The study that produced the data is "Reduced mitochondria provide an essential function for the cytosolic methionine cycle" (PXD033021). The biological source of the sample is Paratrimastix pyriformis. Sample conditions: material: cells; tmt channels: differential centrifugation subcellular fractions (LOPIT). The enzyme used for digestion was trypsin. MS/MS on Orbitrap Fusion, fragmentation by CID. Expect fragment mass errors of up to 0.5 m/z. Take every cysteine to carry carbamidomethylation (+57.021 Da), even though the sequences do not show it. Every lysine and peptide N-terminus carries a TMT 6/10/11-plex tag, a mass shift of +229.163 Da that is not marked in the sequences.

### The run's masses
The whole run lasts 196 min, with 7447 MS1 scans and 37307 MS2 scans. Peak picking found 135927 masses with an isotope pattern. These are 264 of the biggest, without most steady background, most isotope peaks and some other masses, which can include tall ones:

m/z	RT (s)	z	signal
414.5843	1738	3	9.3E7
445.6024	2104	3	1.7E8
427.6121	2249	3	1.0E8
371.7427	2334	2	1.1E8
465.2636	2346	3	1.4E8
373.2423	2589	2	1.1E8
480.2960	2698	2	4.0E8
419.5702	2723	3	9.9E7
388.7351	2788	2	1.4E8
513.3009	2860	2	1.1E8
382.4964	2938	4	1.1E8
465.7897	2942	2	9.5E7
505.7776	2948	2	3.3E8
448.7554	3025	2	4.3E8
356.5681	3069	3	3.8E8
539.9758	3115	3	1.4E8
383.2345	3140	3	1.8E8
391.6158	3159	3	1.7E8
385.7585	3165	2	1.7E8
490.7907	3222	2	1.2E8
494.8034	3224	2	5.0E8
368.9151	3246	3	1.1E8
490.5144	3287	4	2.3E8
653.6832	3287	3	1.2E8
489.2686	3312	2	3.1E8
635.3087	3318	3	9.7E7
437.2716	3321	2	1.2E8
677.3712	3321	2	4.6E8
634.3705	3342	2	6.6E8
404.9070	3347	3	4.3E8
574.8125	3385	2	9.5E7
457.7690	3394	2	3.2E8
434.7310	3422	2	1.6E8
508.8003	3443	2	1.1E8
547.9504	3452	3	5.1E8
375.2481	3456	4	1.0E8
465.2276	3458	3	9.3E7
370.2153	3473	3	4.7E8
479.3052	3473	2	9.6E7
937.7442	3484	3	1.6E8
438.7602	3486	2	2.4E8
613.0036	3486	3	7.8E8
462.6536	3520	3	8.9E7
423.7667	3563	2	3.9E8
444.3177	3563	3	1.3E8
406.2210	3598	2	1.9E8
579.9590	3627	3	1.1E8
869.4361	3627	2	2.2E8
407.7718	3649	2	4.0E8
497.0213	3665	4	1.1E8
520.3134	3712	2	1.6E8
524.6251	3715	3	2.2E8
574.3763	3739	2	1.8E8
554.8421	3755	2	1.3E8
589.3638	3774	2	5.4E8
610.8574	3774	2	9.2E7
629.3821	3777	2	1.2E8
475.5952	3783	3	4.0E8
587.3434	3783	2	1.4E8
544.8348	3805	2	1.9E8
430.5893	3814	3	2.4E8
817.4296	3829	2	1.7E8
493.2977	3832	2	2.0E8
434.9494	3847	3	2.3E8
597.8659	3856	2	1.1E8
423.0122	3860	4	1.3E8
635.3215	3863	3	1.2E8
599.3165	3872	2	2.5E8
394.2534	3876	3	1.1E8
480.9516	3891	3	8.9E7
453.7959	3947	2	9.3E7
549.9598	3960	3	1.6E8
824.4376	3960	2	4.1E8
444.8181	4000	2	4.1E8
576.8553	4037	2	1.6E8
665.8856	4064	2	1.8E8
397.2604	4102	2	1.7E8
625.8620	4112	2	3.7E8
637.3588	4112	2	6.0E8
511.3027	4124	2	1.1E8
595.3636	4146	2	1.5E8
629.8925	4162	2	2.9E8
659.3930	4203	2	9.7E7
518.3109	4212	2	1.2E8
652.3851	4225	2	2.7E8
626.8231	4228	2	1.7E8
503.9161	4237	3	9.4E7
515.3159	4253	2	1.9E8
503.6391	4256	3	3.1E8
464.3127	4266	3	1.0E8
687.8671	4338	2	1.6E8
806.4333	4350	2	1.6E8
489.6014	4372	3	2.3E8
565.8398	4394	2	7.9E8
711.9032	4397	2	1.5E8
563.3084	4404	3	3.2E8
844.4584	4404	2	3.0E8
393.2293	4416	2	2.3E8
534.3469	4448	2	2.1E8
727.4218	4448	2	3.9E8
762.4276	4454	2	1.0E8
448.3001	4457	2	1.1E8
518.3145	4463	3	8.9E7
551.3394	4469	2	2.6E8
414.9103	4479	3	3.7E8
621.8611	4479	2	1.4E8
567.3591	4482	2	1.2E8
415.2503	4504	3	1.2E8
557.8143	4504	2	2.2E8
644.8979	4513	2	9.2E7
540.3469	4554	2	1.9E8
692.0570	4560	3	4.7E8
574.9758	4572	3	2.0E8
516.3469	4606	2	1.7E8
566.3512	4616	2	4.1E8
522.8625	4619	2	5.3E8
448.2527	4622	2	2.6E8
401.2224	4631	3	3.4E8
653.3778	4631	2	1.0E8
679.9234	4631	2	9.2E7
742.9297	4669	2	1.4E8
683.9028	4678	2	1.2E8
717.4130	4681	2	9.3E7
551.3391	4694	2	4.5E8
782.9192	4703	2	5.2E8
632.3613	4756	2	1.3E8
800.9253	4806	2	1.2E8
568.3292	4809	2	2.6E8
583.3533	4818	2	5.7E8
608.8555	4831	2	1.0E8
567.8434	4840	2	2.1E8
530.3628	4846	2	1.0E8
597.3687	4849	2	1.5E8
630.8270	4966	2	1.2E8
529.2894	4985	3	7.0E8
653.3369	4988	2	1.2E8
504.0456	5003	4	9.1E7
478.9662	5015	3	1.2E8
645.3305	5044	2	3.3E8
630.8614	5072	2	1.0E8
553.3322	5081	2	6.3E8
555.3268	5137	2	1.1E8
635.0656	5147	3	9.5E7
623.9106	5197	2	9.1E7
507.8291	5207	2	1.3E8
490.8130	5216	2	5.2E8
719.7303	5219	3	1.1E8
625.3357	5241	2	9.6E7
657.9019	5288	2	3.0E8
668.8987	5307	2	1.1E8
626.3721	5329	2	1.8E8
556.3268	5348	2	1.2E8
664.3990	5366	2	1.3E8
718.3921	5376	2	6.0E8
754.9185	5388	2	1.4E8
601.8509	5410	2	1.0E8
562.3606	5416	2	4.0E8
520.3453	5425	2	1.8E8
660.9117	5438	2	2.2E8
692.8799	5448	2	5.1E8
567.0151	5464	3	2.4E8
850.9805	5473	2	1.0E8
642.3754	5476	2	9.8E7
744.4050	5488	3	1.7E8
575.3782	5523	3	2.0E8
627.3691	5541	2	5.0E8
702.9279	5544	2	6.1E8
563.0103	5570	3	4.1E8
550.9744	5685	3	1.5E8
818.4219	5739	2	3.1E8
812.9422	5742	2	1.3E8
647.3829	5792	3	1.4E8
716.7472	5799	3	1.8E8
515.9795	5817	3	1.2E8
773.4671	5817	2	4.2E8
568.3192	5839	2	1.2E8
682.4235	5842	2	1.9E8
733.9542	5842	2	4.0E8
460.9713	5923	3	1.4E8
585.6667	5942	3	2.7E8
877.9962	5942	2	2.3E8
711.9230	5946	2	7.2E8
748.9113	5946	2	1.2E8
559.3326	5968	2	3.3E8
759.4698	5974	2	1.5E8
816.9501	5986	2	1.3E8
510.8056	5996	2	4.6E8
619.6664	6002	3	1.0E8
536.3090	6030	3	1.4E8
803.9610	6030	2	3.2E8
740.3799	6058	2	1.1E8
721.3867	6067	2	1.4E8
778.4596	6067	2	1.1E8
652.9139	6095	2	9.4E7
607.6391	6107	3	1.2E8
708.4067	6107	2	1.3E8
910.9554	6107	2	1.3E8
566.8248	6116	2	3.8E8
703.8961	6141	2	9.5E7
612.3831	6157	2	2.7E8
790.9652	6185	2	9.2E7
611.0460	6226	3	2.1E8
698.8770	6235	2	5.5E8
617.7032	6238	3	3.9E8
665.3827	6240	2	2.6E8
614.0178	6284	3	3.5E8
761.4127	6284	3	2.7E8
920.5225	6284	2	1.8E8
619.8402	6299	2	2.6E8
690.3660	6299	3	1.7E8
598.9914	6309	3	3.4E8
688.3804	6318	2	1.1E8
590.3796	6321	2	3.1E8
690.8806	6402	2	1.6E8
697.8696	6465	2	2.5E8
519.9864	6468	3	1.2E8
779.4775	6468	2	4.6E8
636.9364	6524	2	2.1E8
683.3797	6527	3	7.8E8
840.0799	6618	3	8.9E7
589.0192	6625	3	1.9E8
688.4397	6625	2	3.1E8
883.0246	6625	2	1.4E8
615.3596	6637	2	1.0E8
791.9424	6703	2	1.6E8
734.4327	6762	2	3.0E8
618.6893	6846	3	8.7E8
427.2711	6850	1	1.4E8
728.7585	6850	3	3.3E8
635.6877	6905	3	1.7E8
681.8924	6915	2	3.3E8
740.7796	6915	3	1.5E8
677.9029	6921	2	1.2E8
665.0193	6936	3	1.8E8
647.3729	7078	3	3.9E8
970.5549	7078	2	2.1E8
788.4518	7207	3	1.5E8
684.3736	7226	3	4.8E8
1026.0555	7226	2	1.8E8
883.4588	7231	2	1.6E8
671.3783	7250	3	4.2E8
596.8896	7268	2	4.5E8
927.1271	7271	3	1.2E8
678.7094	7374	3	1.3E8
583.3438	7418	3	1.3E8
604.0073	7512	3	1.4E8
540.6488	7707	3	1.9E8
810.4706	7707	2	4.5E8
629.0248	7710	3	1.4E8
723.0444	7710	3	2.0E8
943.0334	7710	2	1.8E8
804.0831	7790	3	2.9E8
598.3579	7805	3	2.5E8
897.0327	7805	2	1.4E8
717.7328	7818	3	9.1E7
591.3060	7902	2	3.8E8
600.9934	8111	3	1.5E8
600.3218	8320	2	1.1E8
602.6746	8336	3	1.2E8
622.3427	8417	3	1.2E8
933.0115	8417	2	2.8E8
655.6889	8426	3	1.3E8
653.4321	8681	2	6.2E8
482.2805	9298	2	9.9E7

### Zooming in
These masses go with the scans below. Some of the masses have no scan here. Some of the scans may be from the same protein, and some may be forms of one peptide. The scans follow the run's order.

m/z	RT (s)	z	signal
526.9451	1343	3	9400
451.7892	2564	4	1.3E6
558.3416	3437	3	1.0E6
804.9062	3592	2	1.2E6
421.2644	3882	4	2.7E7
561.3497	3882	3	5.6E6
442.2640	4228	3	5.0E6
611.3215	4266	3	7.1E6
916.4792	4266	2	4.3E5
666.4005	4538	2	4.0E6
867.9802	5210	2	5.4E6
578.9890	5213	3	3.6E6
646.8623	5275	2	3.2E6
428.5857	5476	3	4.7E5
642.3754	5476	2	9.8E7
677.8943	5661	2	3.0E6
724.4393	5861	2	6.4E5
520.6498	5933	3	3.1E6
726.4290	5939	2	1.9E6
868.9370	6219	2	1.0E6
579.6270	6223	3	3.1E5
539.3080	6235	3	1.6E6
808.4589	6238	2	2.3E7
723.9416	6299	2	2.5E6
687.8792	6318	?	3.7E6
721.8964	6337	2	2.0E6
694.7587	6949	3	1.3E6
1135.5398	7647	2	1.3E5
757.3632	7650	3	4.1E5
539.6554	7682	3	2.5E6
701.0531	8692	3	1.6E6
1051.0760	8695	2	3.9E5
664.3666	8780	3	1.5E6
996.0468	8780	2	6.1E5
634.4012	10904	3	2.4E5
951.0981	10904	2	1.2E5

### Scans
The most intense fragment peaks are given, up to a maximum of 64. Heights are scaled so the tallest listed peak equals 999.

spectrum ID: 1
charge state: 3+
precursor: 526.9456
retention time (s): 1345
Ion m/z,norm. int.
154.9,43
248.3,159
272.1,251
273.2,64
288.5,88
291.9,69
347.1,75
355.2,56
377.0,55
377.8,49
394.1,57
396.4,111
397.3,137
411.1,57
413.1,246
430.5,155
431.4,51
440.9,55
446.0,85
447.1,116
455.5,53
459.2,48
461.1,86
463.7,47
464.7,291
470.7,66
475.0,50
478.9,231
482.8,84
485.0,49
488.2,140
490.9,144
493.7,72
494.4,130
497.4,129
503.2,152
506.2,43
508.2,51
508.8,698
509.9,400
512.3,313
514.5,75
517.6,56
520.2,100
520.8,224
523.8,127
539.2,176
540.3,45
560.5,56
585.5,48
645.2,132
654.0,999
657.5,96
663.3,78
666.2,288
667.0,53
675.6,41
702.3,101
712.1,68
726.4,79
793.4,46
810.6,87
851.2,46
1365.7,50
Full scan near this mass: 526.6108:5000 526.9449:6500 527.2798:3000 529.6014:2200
Candidates: no confident match

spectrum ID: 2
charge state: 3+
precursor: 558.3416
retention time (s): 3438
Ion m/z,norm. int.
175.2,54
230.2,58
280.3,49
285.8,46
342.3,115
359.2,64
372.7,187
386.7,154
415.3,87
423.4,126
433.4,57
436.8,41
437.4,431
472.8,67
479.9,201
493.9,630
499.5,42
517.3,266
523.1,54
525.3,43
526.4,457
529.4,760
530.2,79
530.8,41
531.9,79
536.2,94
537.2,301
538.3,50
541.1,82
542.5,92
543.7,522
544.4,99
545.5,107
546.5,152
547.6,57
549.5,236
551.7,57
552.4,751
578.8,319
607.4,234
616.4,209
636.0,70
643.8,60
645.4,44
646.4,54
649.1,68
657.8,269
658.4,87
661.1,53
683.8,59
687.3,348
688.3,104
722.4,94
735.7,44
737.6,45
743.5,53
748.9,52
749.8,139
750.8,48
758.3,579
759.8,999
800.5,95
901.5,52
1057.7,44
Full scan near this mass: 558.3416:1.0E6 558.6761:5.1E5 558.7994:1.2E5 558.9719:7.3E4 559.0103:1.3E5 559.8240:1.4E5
Candidates:
1. KGGATIAVGTPSR, 99%
Protein: Uncharacterized protein (PAPYR_2411, A0ABQ8UX57)
Fragment ions: 175.2 y1+, 359.2 y3+, 517.3 y5+, 687.3 y7+, 800.5 y8+, 901.5 y9+, 543.7 y12++, 386.7 b4++, 437.4 b5++, 493.9 b6++, 1057.7 b7+, 529.4 b7++, 578.8 b8++, 607.4 b9++, 657.8 b10++, 749.8 b12++, 342.3 y3-NH3+ or b3-H2O++, 616.4 y6+ or a2+, 552.4 p-H2O+++, 688.3 y7+ isotope

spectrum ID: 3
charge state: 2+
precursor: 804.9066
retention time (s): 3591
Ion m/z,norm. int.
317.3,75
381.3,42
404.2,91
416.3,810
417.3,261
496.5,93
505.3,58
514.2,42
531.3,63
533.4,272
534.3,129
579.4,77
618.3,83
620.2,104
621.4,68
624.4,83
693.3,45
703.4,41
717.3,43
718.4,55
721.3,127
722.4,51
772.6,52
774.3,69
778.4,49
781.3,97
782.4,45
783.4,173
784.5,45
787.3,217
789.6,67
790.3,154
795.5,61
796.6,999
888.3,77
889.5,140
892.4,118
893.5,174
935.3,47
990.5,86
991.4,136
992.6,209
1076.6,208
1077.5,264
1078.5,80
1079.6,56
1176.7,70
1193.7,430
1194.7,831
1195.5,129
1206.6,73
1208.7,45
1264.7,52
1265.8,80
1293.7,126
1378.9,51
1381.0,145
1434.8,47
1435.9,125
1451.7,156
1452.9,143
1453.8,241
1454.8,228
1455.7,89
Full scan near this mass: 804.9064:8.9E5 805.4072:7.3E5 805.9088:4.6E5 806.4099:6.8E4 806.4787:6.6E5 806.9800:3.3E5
Candidates:
1. SSESTGNVSDALGR, 99%
Protein: E3 ubiquitin-protein ligase HECTD1 (PAPYR_8175, A0ABQ8UB54)
Fragment ions: 416.3 y4+, 531.3 y5+, 618.3 y6+, 717.3 y7+, 888.3 y9+, 1076.6 y11+, 317.3 b1+, 404.2 b2+, 533.4 b3+, 620.2 b4+, 721.3 b5+, 778.4 b6+, 892.4 b7+, 991.4 b8+, 1193.7 b10+, 1264.7 b11+, 1434.8 b13+, 514.2 y5-NH3+, 703.4 b5-H2O+, 1176.7 b10-NH3+, 505.3 a3+, 693.3 a5+, 417.3 y4+ isotope, 534.3 b3+ isotope, 722.4 b5+ isotope

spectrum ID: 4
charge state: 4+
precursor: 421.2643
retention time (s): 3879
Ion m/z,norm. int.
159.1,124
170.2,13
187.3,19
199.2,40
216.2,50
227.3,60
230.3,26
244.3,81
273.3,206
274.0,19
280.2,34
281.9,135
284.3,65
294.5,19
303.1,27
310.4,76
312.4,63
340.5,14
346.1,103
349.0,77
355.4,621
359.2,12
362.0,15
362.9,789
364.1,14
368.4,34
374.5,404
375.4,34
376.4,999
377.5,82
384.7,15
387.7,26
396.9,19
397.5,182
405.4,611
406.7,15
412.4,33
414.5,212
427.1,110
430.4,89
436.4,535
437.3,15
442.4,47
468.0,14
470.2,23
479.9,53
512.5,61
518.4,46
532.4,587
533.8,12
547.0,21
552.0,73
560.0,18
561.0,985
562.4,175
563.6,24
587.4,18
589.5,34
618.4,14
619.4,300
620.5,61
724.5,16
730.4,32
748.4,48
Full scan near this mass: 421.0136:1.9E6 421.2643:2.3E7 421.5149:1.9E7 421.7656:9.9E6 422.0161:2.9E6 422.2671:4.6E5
Candidates:
1. KHLPEGWK, 99%
Protein: Large subunit ribosomal protein L38e (PAPYR_7711, A0ABQ8UC90)
Fragment ions: 376.4 y1+, 562.4 y2+, 281.9 y2++, 619.4 y3+, 748.4 y4+, 479.9 y6++, 362.9 b2++, 532.4 b5++, 355.4 b5+++, 561.0 b6++, 436.4 b7+++, 414.5 y5-H2O++, 374.5 b6+++ or y4++, 159.1 imm(W), 377.5 y1+ isotope, 620.5 y3+ isotope

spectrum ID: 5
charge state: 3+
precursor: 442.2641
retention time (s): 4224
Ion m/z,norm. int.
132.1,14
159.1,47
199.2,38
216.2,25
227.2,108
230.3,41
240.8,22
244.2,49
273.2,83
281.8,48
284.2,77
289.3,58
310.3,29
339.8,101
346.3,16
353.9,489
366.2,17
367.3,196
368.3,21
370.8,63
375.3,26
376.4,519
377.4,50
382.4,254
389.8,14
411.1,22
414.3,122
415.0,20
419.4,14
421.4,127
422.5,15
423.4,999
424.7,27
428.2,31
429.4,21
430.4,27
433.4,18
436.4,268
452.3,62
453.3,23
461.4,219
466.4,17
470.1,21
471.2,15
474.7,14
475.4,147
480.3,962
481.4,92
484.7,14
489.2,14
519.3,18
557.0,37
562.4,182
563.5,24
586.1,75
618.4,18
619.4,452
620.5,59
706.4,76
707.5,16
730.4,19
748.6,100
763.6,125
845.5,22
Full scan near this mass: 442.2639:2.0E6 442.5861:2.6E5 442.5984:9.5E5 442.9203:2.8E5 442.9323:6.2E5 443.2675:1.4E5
Compared with scan 4, this peptide measures about 357.26 Da lighter. Recurring here: scan 4's y1+, y2+, y2++, y3+ and y4+. Shifted by that mass, divided by the ion's charge: scan 4's b5++ to 353.9 (b4++ here), b6++ to 382.4 (b5++ here).
Candidates:
1. HLPEGWK, 99%
Protein: Large subunit ribosomal protein L38e (PAPYR_7711, A0ABQ8UC90)
Fragment ions: 376.4 y1+, 562.4 y2+, 281.8 y2++, 619.4 y3+, 310.3 y3++, 748.6 y4+, 845.5 y5+, 423.4 y5++, 367.3 b1+, 240.8 b2++, 289.3 b3++, 706.4 b4+, 353.9 b4++, 763.6 b5+, 382.4 b5++, 475.4 b6++, 414.3 y5-H2O++, 452.3 a2+, 480.3 b2+ or y6++, 436.4 p-H2O+++, 159.1 imm(W), 368.3 b1+ isotope, 377.4 y1+ isotope, 563.5 y2+ isotope, 620.5 y3+ isotope, 707.5 b4+ isotope

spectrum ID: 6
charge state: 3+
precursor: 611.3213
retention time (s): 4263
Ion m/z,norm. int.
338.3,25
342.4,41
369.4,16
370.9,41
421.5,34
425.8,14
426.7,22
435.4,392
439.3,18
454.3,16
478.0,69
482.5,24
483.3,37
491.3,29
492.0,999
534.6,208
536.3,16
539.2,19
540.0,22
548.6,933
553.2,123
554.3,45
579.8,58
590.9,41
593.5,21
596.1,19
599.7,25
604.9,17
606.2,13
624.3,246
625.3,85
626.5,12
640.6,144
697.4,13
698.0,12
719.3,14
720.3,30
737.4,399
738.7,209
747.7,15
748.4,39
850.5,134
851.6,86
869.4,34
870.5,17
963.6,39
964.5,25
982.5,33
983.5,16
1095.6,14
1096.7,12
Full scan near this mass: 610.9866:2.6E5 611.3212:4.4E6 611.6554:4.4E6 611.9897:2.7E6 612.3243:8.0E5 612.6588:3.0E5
Candidates:
1. SHNDGELIIANTYR, 99%
Protein: non-specific serine/threonine protein kinase (PAPYR_9415, A0ABQ8U8H0)
Fragment ions: 338.3 y2+, 553.2 y4+, 624.3 y5+, 737.4 y6+, 850.5 y7+, 963.6 y8+, 482.5 y8++, 342.4 b4++, 370.9 b5++, 869.4 b6+, 435.4 b6++, 982.5 b7+, 492.0 b7++, 548.6 b8++, 640.6 b10++, 720.3 y6-NH3+, 554.3 y4+ isotope, 625.3 y5+ isotope, 851.6 y7+ isotope, 870.5 b6+ isotope, 983.5 b7+ isotope

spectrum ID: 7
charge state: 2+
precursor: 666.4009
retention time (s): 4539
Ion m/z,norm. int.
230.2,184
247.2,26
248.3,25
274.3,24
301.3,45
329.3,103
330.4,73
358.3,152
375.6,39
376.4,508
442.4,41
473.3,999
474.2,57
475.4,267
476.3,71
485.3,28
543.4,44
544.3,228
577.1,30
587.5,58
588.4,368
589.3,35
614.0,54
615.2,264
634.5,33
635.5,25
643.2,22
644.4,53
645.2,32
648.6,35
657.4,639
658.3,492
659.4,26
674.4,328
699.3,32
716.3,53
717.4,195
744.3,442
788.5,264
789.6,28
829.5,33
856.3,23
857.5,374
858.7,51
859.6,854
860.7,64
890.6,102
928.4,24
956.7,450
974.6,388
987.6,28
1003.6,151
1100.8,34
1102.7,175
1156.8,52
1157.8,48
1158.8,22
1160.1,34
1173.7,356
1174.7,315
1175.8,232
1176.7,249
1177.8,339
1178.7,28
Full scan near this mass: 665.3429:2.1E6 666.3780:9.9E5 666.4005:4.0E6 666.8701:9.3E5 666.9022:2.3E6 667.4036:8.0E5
Candidates:
1. QDAAELVK, 99%
Protein: RhoGEF domain (PAPYR_6273, A0ABQ8UHZ3)
Fragment ions: 376.4 y1+, 475.4 y2+, 588.4 y3+, 717.4 y4+, 788.5 y5+, 859.6 y6+, 974.6 y7+, 473.3 b2+, 544.3 b3+, 615.2 b4+, 744.3 b5+, 857.5 b6+, 829.5 a6+, 358.3 b1+ or y1-H2O+, 657.4 p-H2O++, 474.2 b2+ isotope, 476.3 y2+ isotope, 589.3 y3+ isotope, 789.6 y5+ isotope, 860.7 y6+ isotope

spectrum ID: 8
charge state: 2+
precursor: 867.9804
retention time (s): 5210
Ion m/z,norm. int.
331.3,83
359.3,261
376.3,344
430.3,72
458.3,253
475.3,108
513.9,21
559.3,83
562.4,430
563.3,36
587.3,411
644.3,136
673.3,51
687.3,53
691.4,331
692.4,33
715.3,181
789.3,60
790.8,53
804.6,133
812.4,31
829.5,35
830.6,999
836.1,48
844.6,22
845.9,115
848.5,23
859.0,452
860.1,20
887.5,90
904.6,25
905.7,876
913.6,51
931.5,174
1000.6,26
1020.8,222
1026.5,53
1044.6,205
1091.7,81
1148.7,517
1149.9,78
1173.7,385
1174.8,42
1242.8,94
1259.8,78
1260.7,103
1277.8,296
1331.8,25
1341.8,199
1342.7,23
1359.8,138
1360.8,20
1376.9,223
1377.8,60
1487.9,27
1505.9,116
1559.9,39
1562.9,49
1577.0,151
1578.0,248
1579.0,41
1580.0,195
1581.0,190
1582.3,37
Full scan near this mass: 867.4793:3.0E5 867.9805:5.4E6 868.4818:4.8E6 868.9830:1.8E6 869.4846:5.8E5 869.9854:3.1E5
Candidates:
1. EVEGADTIESVK, 99%
Protein: Ubiquitin-60S ribosomal protein L40 (PAPYR_2168, A0ABQ8UVH7)
Fragment ions: 376.3 y1+, 475.3 y2+, 562.4 y3+, 691.4 y4+, 804.6 y5+, 905.7 y6+, 1020.8 y7+, 1091.7 y8+, 1148.7 y9+, 1277.8 y10+, 1376.9 y11+, 359.3 b1+, 458.3 b2+, 587.3 b3+, 644.3 b4+, 715.3 b5+, 830.6 b6+, 931.5 b7+, 1044.6 b8+, 1173.7 b9+, 1260.7 b10+, 1359.8 b11+, 673.3 y4-H2O+, 887.5 y6-H2O+, 1259.8 y10-H2O+, 812.4 b6-H2O+, 913.6 b7-H2O+, 1026.5 b8-H2O+, 1242.8 b10-H2O+, 1341.8 b11-H2O+, 331.3 a1+, 430.3 a2+, 559.3 a3+, 687.3 a5+, 1331.8 a11+, 859.0 p-H2O++, 563.3 y3+ isotope, 692.4 y4+ isotope, 1149.9 y9+ isotope, 1174.8 b9+ isotope, 1342.7 b11-H2O+ isotope, 1360.8 b11+ isotope, 1377.8 y11+ isotope

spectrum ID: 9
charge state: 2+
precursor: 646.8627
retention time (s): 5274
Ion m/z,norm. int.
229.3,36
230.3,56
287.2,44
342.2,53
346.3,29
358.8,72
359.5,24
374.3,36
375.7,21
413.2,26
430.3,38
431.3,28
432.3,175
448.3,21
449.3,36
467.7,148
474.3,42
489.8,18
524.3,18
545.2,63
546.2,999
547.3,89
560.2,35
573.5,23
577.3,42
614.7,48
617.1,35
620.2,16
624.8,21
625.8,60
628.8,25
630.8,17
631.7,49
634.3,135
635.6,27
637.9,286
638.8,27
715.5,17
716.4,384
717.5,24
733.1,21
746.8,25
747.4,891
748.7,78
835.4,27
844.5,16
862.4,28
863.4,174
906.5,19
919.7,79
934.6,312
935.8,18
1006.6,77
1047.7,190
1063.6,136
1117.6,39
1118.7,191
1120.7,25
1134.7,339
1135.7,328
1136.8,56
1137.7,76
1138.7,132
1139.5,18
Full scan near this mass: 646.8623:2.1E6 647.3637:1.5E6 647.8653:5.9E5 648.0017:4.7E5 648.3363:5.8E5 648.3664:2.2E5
Candidates:
1. GSGDVAFALAR, 99%
Protein: 2-methoxy-6-polyprenyl-1,4-benzoquinol methylase, mitochondrial (PAPYR_10010, A0ABQ8U9K7)
Fragment ions: 430.3 y4+, 577.3 y5+, 747.4 y7+, 862.4 y8+, 919.7 y9+, 1006.6 y10+, 287.2 b1+, 374.3 b2+, 546.2 b4+, 716.4 b6+, 863.4 b7+, 934.6 b8+, 1047.7 b9+, 1118.7 b10+, 229.3 y2-NH3+, 342.2 y3-NH3+, 844.5 y8-H2O+, 346.3 a2+, 637.9 p-H2O++, 547.3 b4+ isotope, 717.5 b6+ isotope

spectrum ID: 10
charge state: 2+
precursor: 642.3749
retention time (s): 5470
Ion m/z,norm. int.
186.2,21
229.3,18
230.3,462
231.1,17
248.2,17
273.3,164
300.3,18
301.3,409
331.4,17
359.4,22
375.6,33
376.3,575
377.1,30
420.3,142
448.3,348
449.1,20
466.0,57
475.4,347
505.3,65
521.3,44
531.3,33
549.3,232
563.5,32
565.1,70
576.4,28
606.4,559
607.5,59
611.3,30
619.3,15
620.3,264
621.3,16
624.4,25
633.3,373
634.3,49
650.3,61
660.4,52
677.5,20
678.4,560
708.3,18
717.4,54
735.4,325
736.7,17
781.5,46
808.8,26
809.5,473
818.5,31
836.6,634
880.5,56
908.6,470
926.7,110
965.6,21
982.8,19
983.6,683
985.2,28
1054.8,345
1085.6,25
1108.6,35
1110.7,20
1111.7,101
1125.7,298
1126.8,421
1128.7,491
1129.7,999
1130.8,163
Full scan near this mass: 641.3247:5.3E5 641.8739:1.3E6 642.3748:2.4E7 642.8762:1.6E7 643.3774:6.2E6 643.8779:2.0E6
Candidates:
1. AFTEMVK, 99%
Protein: Large subunit ribosomal protein L38e (PAPYR_7711, A0ABQ8UC90)
Fragment ions: 376.3 y1+, 475.4 y2+, 606.4 y3+, 735.4 y4+, 836.6 y5+, 983.6 y6+, 301.3 b1+, 448.3 b2+, 549.3 b3+, 678.4 b4+, 809.5 b5+, 908.6 b6+, 717.4 y4-H2O+, 818.5 y5-H2O+, 965.6 y6-H2O+, 531.3 b3-H2O+, 660.4 b4-H2O+, 273.3 a1+, 420.3 a2+, 521.3 a3+, 650.3 a4+, 781.5 a5+, 880.5 a6+, 633.3 p-H2O++, 377.1 y1+ isotope, 449.1 b2+ isotope, 607.5 y3+ isotope

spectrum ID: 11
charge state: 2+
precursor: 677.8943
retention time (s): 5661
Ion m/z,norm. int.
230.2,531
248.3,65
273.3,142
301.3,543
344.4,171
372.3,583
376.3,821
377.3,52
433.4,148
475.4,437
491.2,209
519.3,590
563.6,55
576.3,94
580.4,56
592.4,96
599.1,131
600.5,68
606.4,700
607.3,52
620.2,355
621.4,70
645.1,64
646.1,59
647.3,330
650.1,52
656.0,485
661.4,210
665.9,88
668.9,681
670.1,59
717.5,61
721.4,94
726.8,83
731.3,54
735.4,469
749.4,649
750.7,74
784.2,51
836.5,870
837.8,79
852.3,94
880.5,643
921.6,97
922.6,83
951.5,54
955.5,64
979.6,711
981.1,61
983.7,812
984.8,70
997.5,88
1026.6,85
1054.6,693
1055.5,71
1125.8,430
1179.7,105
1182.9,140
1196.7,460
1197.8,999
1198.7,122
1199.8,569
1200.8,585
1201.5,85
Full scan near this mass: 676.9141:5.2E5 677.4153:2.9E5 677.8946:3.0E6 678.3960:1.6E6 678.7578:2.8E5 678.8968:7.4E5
Compared with scan 10, this peptide measures about 71.04 Da heavier. Shared peaks include scan 10's b1+, y1+, y2+, y3+, y4+, y5+ and y6+. Moved by the same mass: scan 10's b2+ to 519.3 (b3+ here), b4+ to 749.4 (b5+ here), b5+ to 880.5 (b6+ here), b6+ to 979.6 (b7+ here).
Candidates:
1. AAFTEMVK, 99%
Protein: Large subunit ribosomal protein L38e (PAPYR_7711, A0ABQ8UC90)
Fragment ions: 376.3 y1+, 475.4 y2+, 606.4 y3+, 735.4 y4+, 836.5 y5+, 983.7 y6+, 1054.6 y7+, 301.3 b1+, 372.3 b2+, 519.3 b3+, 749.4 b5+, 880.5 b6+, 979.6 b7+, 717.5 y4-H2O+, 273.3 a1+, 344.4 a2+, 491.2 a3+, 592.4 a4+, 951.5 a7+, 668.9 p-H2O++, 377.3 y1+ isotope, 607.3 y3+ isotope, 984.8 y6+ isotope, 1055.5 y7+ isotope

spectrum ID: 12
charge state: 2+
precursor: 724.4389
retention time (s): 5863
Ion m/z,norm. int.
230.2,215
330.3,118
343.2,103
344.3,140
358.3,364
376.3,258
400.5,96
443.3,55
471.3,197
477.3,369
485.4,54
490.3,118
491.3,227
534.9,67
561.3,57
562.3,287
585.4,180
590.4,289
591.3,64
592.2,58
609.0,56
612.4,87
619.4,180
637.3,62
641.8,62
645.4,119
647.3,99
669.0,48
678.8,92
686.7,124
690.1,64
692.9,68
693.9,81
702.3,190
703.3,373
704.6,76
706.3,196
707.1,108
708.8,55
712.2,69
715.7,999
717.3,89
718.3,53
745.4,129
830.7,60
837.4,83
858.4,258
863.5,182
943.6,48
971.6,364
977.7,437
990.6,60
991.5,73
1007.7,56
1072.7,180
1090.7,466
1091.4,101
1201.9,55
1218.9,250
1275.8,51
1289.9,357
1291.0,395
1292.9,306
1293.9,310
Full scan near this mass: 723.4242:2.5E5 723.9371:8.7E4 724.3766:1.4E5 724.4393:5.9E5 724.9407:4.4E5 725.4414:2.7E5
Candidates:
1. QLNCLLTK, 99%
Protein: RhoGEF domain (PAPYR_6273, A0ABQ8UHZ3)
Fragment ions: 376.3 y1+, 477.3 y2+, 590.4 y3+, 863.5 y5+, 977.7 y6+, 1090.7 y7+, 358.3 b1+, 471.3 b2+, 585.4 b3+, 745.4 b4+, 858.4 b5+, 971.6 b6+, 1072.7 b7+, 330.3 a1+, 443.3 a2+, 943.6 a6+, 715.7 p-H2O++, 591.3 y3+ isotope

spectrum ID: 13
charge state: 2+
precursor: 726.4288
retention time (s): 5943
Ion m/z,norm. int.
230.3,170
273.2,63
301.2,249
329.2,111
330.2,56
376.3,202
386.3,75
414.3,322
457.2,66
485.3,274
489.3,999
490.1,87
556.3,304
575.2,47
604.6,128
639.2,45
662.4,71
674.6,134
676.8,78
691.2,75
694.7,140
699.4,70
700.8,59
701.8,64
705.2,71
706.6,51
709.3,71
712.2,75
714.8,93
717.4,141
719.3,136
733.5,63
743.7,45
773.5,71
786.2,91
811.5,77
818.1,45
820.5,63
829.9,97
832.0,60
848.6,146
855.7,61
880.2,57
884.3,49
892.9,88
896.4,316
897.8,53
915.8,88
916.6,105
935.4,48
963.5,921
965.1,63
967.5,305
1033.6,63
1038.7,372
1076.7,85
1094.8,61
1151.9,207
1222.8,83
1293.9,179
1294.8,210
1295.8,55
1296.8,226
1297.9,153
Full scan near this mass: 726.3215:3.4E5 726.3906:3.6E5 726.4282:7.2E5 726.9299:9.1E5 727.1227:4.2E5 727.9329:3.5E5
Candidates: no peptide assigned

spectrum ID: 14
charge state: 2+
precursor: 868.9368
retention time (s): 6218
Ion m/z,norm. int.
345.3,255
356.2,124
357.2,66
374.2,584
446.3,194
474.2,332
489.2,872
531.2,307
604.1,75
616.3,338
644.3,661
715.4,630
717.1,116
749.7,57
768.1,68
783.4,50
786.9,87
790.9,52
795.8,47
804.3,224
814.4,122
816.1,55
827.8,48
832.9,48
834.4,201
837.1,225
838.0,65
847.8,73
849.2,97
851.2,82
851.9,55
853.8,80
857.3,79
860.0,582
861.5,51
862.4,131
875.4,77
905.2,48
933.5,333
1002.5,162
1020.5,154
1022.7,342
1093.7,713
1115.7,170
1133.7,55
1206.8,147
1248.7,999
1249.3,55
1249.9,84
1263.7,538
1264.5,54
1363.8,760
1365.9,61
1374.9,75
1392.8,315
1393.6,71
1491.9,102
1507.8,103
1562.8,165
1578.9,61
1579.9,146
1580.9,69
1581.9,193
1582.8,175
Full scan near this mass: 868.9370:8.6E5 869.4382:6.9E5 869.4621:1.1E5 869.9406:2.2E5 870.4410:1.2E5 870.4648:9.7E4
Candidates:
1. DEGIAFASLDDQAR, 99%
Protein: Uncharacterized protein (PAPYR_2411, A0ABQ8UX57)
Fragment ions: 374.2 y3+, 489.2 y4+, 717.1 y6+, 804.3 y7+, 875.4 y8+, 1022.7 y9+, 1093.7 y10+, 1206.8 y11+, 1263.7 y12+, 1392.8 y13+, 345.3 b1+, 474.2 b2+, 531.2 b3+, 644.3 b4+, 715.4 b5+, 862.4 b6+, 933.5 b7+, 1020.5 b8+, 1133.7 b9+, 1248.7 b10+, 1363.8 b11+, 1491.9 b12+, 1562.8 b13+, 356.2 y3-H2O+, 857.3 y8-H2O+, 1002.5 b8-H2O+, 1115.7 b9-H2O+, 446.3 a2+, 616.3 a4+, 834.4 a6+, 860.0 p-H2O++, 1264.5 y12+ isotope, 1393.6 y13+ isotope

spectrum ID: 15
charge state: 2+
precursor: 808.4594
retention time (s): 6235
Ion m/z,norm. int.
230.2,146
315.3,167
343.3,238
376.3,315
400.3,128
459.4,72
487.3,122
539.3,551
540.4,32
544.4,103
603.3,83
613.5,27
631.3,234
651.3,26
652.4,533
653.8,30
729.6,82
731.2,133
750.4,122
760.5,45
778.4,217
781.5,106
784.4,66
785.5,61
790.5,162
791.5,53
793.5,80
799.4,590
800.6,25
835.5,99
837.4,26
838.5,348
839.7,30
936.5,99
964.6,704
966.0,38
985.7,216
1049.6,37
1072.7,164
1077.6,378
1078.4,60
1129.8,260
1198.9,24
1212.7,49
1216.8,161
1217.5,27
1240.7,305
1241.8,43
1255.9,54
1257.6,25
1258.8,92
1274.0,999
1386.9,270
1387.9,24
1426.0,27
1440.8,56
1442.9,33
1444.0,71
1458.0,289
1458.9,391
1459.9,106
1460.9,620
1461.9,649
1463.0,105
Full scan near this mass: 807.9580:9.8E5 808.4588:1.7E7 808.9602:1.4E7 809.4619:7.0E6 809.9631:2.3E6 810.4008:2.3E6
Candidates:
1. IGSGSFGEIYK, 99%
Protein: non-specific serine/threonine protein kinase (PAPYR_9415, A0ABQ8U8H0)
Fragment ions: 376.3 y1+, 539.3 y2+, 652.4 y3+, 781.5 y4+, 838.5 y5+, 985.7 y6+, 1072.7 y7+, 1129.8 y8+, 1216.8 y9+, 1274.0 y10+, 343.3 b1+, 400.3 b2+, 487.3 b3+, 544.4 b4+, 631.3 b5+, 778.4 b6+, 835.5 b7+, 964.6 b8+, 1077.6 b9+, 1240.7 b10+, 1198.9 y9-H2O+, 1255.9 y10-H2O+, 613.5 b5-H2O+, 760.5 b6-H2O+, 315.3 a1+, 459.4 a3+, 603.3 a5+, 750.4 a6+, 936.5 a8+, 1049.6 a9+, 1212.7 a10+, 799.4 p-H2O++, 540.4 y2+ isotope, 839.7 y5+ isotope, 1078.4 b9+ isotope, 1241.8 b10+ isotope

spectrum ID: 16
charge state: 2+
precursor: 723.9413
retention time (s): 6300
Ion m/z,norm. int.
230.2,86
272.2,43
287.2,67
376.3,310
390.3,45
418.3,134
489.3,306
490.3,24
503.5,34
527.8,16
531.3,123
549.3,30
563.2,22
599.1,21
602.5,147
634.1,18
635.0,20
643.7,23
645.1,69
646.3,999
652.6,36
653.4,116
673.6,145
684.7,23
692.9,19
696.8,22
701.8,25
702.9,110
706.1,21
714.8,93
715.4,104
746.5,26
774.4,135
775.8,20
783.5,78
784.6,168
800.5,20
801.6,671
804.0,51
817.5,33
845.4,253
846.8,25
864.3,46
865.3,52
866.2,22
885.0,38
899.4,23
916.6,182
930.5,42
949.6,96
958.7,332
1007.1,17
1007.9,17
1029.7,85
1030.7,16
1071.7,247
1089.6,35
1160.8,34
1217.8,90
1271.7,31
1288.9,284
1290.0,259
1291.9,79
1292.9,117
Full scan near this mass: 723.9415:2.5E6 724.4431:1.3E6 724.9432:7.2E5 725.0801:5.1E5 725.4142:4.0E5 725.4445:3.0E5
Candidates:
1. GMLDQAIIK, 99%
Protein: 2-methoxy-6-polyprenyl-1,4-benzoquinol methylase, mitochondrial (PAPYR_10010, A0ABQ8U9K7)
Fragment ions: 376.3 y1+, 489.3 y2+, 602.5 y3+, 673.6 y4+, 801.6 y5+, 916.6 y6+, 1029.7 y7+, 1160.8 y8+, 287.2 b1+, 418.3 b2+, 531.3 b3+, 646.3 b4+, 774.4 b5+, 845.4 b6+, 958.7 b7+, 1071.7 b8+, 783.5 y5-H2O+, 784.6 y5-NH3+, 390.3 a2+, 503.5 a3+, 746.5 a5+, 817.5 a6+, 930.5 a7+, 714.8 p-H2O++, 490.3 y2+ isotope, 1030.7 y7+ isotope

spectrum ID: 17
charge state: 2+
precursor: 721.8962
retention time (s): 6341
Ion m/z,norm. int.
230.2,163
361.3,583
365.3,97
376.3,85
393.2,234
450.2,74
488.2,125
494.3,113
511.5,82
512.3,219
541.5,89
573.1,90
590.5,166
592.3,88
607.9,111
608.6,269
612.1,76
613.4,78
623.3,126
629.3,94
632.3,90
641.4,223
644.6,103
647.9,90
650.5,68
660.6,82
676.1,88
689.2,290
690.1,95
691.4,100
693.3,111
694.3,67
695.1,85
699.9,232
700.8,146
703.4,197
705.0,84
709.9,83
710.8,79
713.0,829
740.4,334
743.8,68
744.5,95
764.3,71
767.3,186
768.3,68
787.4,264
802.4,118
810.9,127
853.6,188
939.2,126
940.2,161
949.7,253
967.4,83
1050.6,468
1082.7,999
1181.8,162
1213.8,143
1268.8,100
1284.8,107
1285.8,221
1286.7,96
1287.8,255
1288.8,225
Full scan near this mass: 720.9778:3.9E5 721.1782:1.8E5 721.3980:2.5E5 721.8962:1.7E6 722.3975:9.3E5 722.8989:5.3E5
Candidates:
1. YTFVLNDVSR, 99%
Protein: Large subunit ribosomal protein L38e (PAPYR_7711, A0ABQ8UC90)
Fragment ions: 361.3 y3+, 590.5 y5+, 703.4 y6+, 802.4 y7+, 949.7 y8+, 1050.6 y9+, 393.2 b1+, 494.3 b2+, 641.4 b3+, 740.4 b4+, 853.6 b5+, 1082.7 b7+, 1181.8 b8+, 1268.8 b9+, 623.3 b3-H2O+, 365.3 a1+, 613.4 a3+, 713.0 p-H2O++

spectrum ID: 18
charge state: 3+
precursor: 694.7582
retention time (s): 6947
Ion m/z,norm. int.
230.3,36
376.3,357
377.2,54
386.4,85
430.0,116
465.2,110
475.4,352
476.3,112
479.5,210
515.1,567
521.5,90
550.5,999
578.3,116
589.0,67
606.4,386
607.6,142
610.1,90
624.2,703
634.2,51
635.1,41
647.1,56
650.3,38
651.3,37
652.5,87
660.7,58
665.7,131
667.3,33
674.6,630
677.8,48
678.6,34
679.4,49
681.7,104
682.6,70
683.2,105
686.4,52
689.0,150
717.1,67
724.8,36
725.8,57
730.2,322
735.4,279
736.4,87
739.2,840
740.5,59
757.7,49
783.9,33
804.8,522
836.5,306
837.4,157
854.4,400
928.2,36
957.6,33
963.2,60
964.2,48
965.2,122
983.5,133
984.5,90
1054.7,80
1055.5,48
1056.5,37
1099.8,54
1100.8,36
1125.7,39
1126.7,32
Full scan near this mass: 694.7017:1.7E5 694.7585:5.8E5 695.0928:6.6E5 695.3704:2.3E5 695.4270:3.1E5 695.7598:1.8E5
Against scan 11, the neutral mass is about 727.48 Da heavier. Shared peaks include that scan's y1+, y2+, y3+, y4+, y5+, y6+ and y7+. Shifted by that mass: that scan's b2+ to 1099.8 (b7+ here).
Candidates:
1. KIASVAAFTEMVK, 99%
Protein: Large subunit ribosomal protein L38e (PAPYR_7711, A0ABQ8UC90)
Fragment ions: 376.3 y1+, 475.4 y2+, 606.4 y3+, 735.4 y4+, 836.5 y5+, 983.5 y6+, 1054.7 y7+, 1125.7 y8+, 386.4 b3++, 430.0 b4++, 957.6 b5+, 479.5 b5++, 515.1 b6++, 1099.8 b7+, 550.5 b7++, 624.2 b8++, 674.6 b9++, 739.2 b10++, 804.8 b11++, 854.4 b12++, 689.0 p-H2O+++, 377.2 y1+ isotope, 476.3 y2+ isotope, 607.6 y3+ isotope, 736.4 y4+ isotope, 837.4 y5+ isotope, 984.5 y6+ isotope, 1055.5 y7+ isotope, 1100.8 b7+ isotope, 1126.7 y8+ isotope

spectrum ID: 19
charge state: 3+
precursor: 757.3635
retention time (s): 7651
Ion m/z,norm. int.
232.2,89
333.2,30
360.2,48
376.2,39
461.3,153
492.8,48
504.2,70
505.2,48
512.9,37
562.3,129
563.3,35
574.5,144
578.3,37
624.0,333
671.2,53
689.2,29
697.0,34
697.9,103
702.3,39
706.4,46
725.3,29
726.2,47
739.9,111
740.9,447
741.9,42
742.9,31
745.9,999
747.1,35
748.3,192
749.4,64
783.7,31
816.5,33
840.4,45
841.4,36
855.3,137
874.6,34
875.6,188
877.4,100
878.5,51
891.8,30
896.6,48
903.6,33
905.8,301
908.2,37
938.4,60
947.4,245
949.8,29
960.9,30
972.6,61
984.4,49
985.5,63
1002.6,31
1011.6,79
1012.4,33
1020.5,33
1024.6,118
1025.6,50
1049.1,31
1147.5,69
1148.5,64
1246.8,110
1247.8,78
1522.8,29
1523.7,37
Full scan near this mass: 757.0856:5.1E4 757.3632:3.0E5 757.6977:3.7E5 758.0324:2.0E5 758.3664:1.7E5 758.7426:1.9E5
Candidates:
1. QGYQYDYVFEWTTQGR, 99%
Protein: non-specific serine/threonine protein kinase (PAPYR_9415, A0ABQ8U8H0)
Fragment ions: 232.2 y2+, 360.2 y3+, 461.3 y4+, 562.3 y5+, 748.3 y6+, 877.4 y7+, 1024.6 y8+, 512.9 y8++, 578.3 b3+, 706.4 b4+, 984.4 b6+, 1147.5 b7+, 574.5 b7++, 1246.8 b8+, 624.0 b8++, 1522.8 b10+, 855.3 b11++, 905.8 b12++, 947.4 b13-H2O++ or b13-NH3++, 563.3 y5+ isotope, 749.4 y6+ isotope, 878.5 y7+ isotope, 1025.6 y8+ isotope, 1247.8 b8+ isotope

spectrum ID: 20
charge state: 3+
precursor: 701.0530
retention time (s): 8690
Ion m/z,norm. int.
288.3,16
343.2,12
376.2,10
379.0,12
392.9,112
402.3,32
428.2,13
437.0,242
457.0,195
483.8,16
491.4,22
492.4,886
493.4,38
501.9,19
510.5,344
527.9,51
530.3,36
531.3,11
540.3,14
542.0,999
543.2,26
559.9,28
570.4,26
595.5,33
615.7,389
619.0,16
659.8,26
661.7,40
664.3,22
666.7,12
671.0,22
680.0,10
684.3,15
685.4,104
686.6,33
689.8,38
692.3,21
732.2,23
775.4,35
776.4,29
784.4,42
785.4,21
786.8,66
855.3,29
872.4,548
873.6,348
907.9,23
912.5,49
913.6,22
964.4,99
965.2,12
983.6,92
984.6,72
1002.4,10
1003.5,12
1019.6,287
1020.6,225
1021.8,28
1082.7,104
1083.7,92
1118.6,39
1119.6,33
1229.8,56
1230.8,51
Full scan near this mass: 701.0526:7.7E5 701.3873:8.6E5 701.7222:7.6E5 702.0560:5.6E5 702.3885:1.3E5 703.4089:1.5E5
Candidates:
1. NLLDVQAVFPNMQNIR, 99%
Protein: RhoGEF domain (PAPYR_6273, A0ABQ8UHZ3)
Fragment ions: 402.3 y3+, 530.3 y4+, 775.4 y6+, 872.4 y7+, 437.0 y7++, 1019.6 y8+, 510.5 y8++, 1118.6 y9+, 559.9 y9++, 595.5 y10++, 570.4 b3+, 685.4 b4+, 784.4 b5+, 392.9 b5++, 912.5 b6+, 457.0 b6++, 983.6 b7+, 492.4 b7++, 1082.7 b8+, 542.0 b8++, 1229.8 b9+, 615.7 b9++, 964.4 b15++, 531.3 y4+ isotope, 785.4 b5+ isotope, 873.6 y7+ isotope, 913.6 b6+ isotope, 984.6 b7+ isotope, 1020.6 y8+ isotope, 1119.6 y9+ isotope, 1230.8 b9+ isotope

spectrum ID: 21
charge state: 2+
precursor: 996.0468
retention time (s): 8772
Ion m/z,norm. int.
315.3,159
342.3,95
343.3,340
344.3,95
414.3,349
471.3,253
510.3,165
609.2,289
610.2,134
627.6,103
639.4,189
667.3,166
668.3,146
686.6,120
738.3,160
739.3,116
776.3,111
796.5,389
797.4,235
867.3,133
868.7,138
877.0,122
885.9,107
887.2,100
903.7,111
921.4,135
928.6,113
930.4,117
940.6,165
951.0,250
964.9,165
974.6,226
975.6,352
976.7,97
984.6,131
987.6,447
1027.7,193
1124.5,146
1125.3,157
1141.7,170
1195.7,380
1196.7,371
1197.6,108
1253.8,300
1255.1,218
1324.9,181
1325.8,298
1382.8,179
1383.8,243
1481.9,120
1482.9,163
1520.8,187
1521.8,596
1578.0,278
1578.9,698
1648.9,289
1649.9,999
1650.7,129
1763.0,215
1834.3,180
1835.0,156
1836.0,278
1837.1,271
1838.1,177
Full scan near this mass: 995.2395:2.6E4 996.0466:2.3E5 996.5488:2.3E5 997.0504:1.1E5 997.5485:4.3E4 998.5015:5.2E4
Candidates:
1. IAGPVEACLIEVTFSR, 99%
Protein: RhoGEF domain (PAPYR_6273, A0ABQ8UHZ3)
Fragment ions: 510.3 y4+, 609.2 y5+, 738.3 y6+, 1124.5 y9+, 1195.7 y10+, 1324.9 y11+, 1520.8 y13+, 1578.0 y14+, 1648.9 y15+, 343.3 b1+, 414.3 b2+, 471.3 b3+, 667.3 b5+, 796.5 b6+, 1027.7 b8+, 1253.8 b10+, 1382.8 b11+, 1481.9 b12+, 315.3 a1+, 639.4 a5+, 610.2 y5+ isotope, 797.4 b6+ isotope

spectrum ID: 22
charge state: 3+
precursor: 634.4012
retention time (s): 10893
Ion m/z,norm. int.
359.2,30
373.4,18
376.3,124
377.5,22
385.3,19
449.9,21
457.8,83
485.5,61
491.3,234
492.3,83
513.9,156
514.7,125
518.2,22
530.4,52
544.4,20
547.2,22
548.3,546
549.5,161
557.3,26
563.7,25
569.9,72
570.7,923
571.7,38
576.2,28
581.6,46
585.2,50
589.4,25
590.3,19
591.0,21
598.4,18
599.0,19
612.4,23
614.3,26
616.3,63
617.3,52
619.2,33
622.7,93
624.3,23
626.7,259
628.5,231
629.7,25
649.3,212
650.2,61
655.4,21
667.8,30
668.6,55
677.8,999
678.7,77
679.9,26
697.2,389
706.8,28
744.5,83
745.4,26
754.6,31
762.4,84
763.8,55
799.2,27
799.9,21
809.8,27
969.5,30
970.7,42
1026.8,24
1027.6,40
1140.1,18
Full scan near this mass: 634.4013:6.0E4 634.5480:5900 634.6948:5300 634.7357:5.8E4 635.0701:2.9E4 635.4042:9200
Candidates:
1. FVLPLVAGLLTGDK, 99%
Protein: 2-methoxy-6-polyprenyl-1,4-benzoquinol methylase, mitochondrial (PAPYR_10010, A0ABQ8U9K7)
Fragment ions: 376.3 y1+, 491.3 y2+, 548.3 y3+, 649.3 y4+, 762.4 y5+, 589.4 b3+, 513.9 b8++, 570.7 b9++, 626.7 b10++, 677.8 b11++, 530.4 y3-H2O+, 744.5 y5-H2O+, 457.8 y7-H2O++, 697.2 b12-H2O++, 628.5 p-H2O+++, 377.5 y1+ isotope, 492.3 y2+ isotope, 549.5 y3+ isotope, 650.2 y4+ isotope

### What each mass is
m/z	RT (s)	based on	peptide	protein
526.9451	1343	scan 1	unlabelled	-
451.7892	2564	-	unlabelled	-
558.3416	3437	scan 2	KGGATIAVGTPSR	Uncharacterized protein (A0ABQ8UX57)
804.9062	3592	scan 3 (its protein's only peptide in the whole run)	SSESTGNVSDALGR	E3 ubiquitin-protein ligase HECTD1 (A0ABQ8UB54) (rests on one peptide)
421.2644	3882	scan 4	KHLPEGWK	Large subunit ribosomal protein L38e (A0ABQ8UC90)
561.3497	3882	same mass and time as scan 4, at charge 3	KHLPEGWK	Large subunit ribosomal protein L38e (A0ABQ8UC90)
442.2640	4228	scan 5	HLPEGWK	Large subunit ribosomal protein L38e (A0ABQ8UC90)
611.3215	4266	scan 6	SHNDGELIIANTYR	non-specific serine/threonine protein kinase (A0ABQ8U8H0)
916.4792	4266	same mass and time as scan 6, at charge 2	SHNDGELIIANTYR	non-specific serine/threonine protein kinase (A0ABQ8U8H0)
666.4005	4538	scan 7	QDAAELVK	RhoGEF domain (A0ABQ8UHZ3)
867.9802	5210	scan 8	EVEGADTIESVK	Ubiquitin-60S ribosomal protein L40 (A0ABQ8UVH7)
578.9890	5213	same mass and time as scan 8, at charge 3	EVEGADTIESVK	Ubiquitin-60S ribosomal protein L40 (A0ABQ8UVH7)
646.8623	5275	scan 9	GSGDVAFALAR	2-methoxy-6-polyprenyl-1,4-benzoquinol methylase, mitochondrial (A0ABQ8U9K7)
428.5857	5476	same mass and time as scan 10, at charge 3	AFTEMVK	Large subunit ribosomal protein L38e (A0ABQ8UC90)
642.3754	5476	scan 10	AFTEMVK	Large subunit ribosomal protein L38e (A0ABQ8UC90)
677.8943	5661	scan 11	AAFTEMVK	Large subunit ribosomal protein L38e (A0ABQ8UC90)
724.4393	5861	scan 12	QLNCLLTK	RhoGEF domain (A0ABQ8UHZ3)
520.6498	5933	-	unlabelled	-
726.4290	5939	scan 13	unlabelled	-
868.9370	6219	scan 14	DEGIAFASLDDQAR	Uncharacterized protein (A0ABQ8UX57)
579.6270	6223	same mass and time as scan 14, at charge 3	DEGIAFASLDDQAR	Uncharacterized protein (A0ABQ8UX57)
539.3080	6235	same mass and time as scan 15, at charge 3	IGSGSFGEIYK	non-specific serine/threonine protein kinase (A0ABQ8U8H0)
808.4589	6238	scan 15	IGSGSFGEIYK	non-specific serine/threonine protein kinase (A0ABQ8U8H0)
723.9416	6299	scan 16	GMLDQAIIK	2-methoxy-6-polyprenyl-1,4-benzoquinol methylase, mitochondrial (A0ABQ8U9K7)
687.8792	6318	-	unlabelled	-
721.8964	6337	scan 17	YTFVLNDVSR	Large subunit ribosomal protein L38e (A0ABQ8UC90)
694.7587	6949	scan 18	KIASVAAFTEMVK	Large subunit ribosomal protein L38e (A0ABQ8UC90)
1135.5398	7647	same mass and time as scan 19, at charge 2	QGYQYDYVFEWTTQGR	non-specific serine/threonine protein kinase (A0ABQ8U8H0)
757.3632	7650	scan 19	QGYQYDYVFEWTTQGR	non-specific serine/threonine protein kinase (A0ABQ8U8H0)
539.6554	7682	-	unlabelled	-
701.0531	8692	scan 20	NLLDVQAVFPNMQNIR	RhoGEF domain (A0ABQ8UHZ3)
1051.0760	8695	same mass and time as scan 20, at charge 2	NLLDVQAVFPNMQNIR	RhoGEF domain (A0ABQ8UHZ3)
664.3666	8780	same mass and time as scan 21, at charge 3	IAGPVEACLIEVTFSR	RhoGEF domain (A0ABQ8UHZ3)
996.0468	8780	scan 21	IAGPVEACLIEVTFSR	RhoGEF domain (A0ABQ8UHZ3)
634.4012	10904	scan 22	FVLPLVAGLLTGDK	2-methoxy-6-polyprenyl-1,4-benzoquinol methylase, mitochondrial (A0ABQ8U9K7)
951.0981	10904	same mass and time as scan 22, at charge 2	FVLPLVAGLLTGDK	2-methoxy-6-polyprenyl-1,4-benzoquinol methylase, mitochondrial (A0ABQ8U9K7)

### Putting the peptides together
- Scans 2 and 14: 2 peptides of Uncharacterized protein (PAPYR_2411, A0ABQ8UX57). These scans cover residues 122-135 and 341-353 of its 417 residues.
- Scans 4, 5, 10, 11, 17 and 18: 6 peptides of Large subunit ribosomal protein L38e (PAPYR_7711, A0ABQ8UC90). These scans cover residues 4-16, 43-52 and 58-65 of its 69 residues.
- Scans 6, 15 and 19: 3 peptides of non-specific serine/threonine protein kinase (PAPYR_9415, A0ABQ8U8H0). These scans cover residues 42-55, 62-72 and 327-342 of its 498 residues.
- Scans 7, 12, 20 and 21: 4 peptides of RhoGEF domain (PAPYR_6273, A0ABQ8UHZ3). These scans cover residues 16-23, 429-436, 445-460 and 680-695 of its 758 residues.
- Scans 9, 16 and 22: 3 peptides of 2-methoxy-6-polyprenyl-1,4-benzoquinol methylase, mitochondrial (PAPYR_10010, A0ABQ8U9K7). These scans cover residues 125-135, 151-159 and 244-257 of its 305 residues.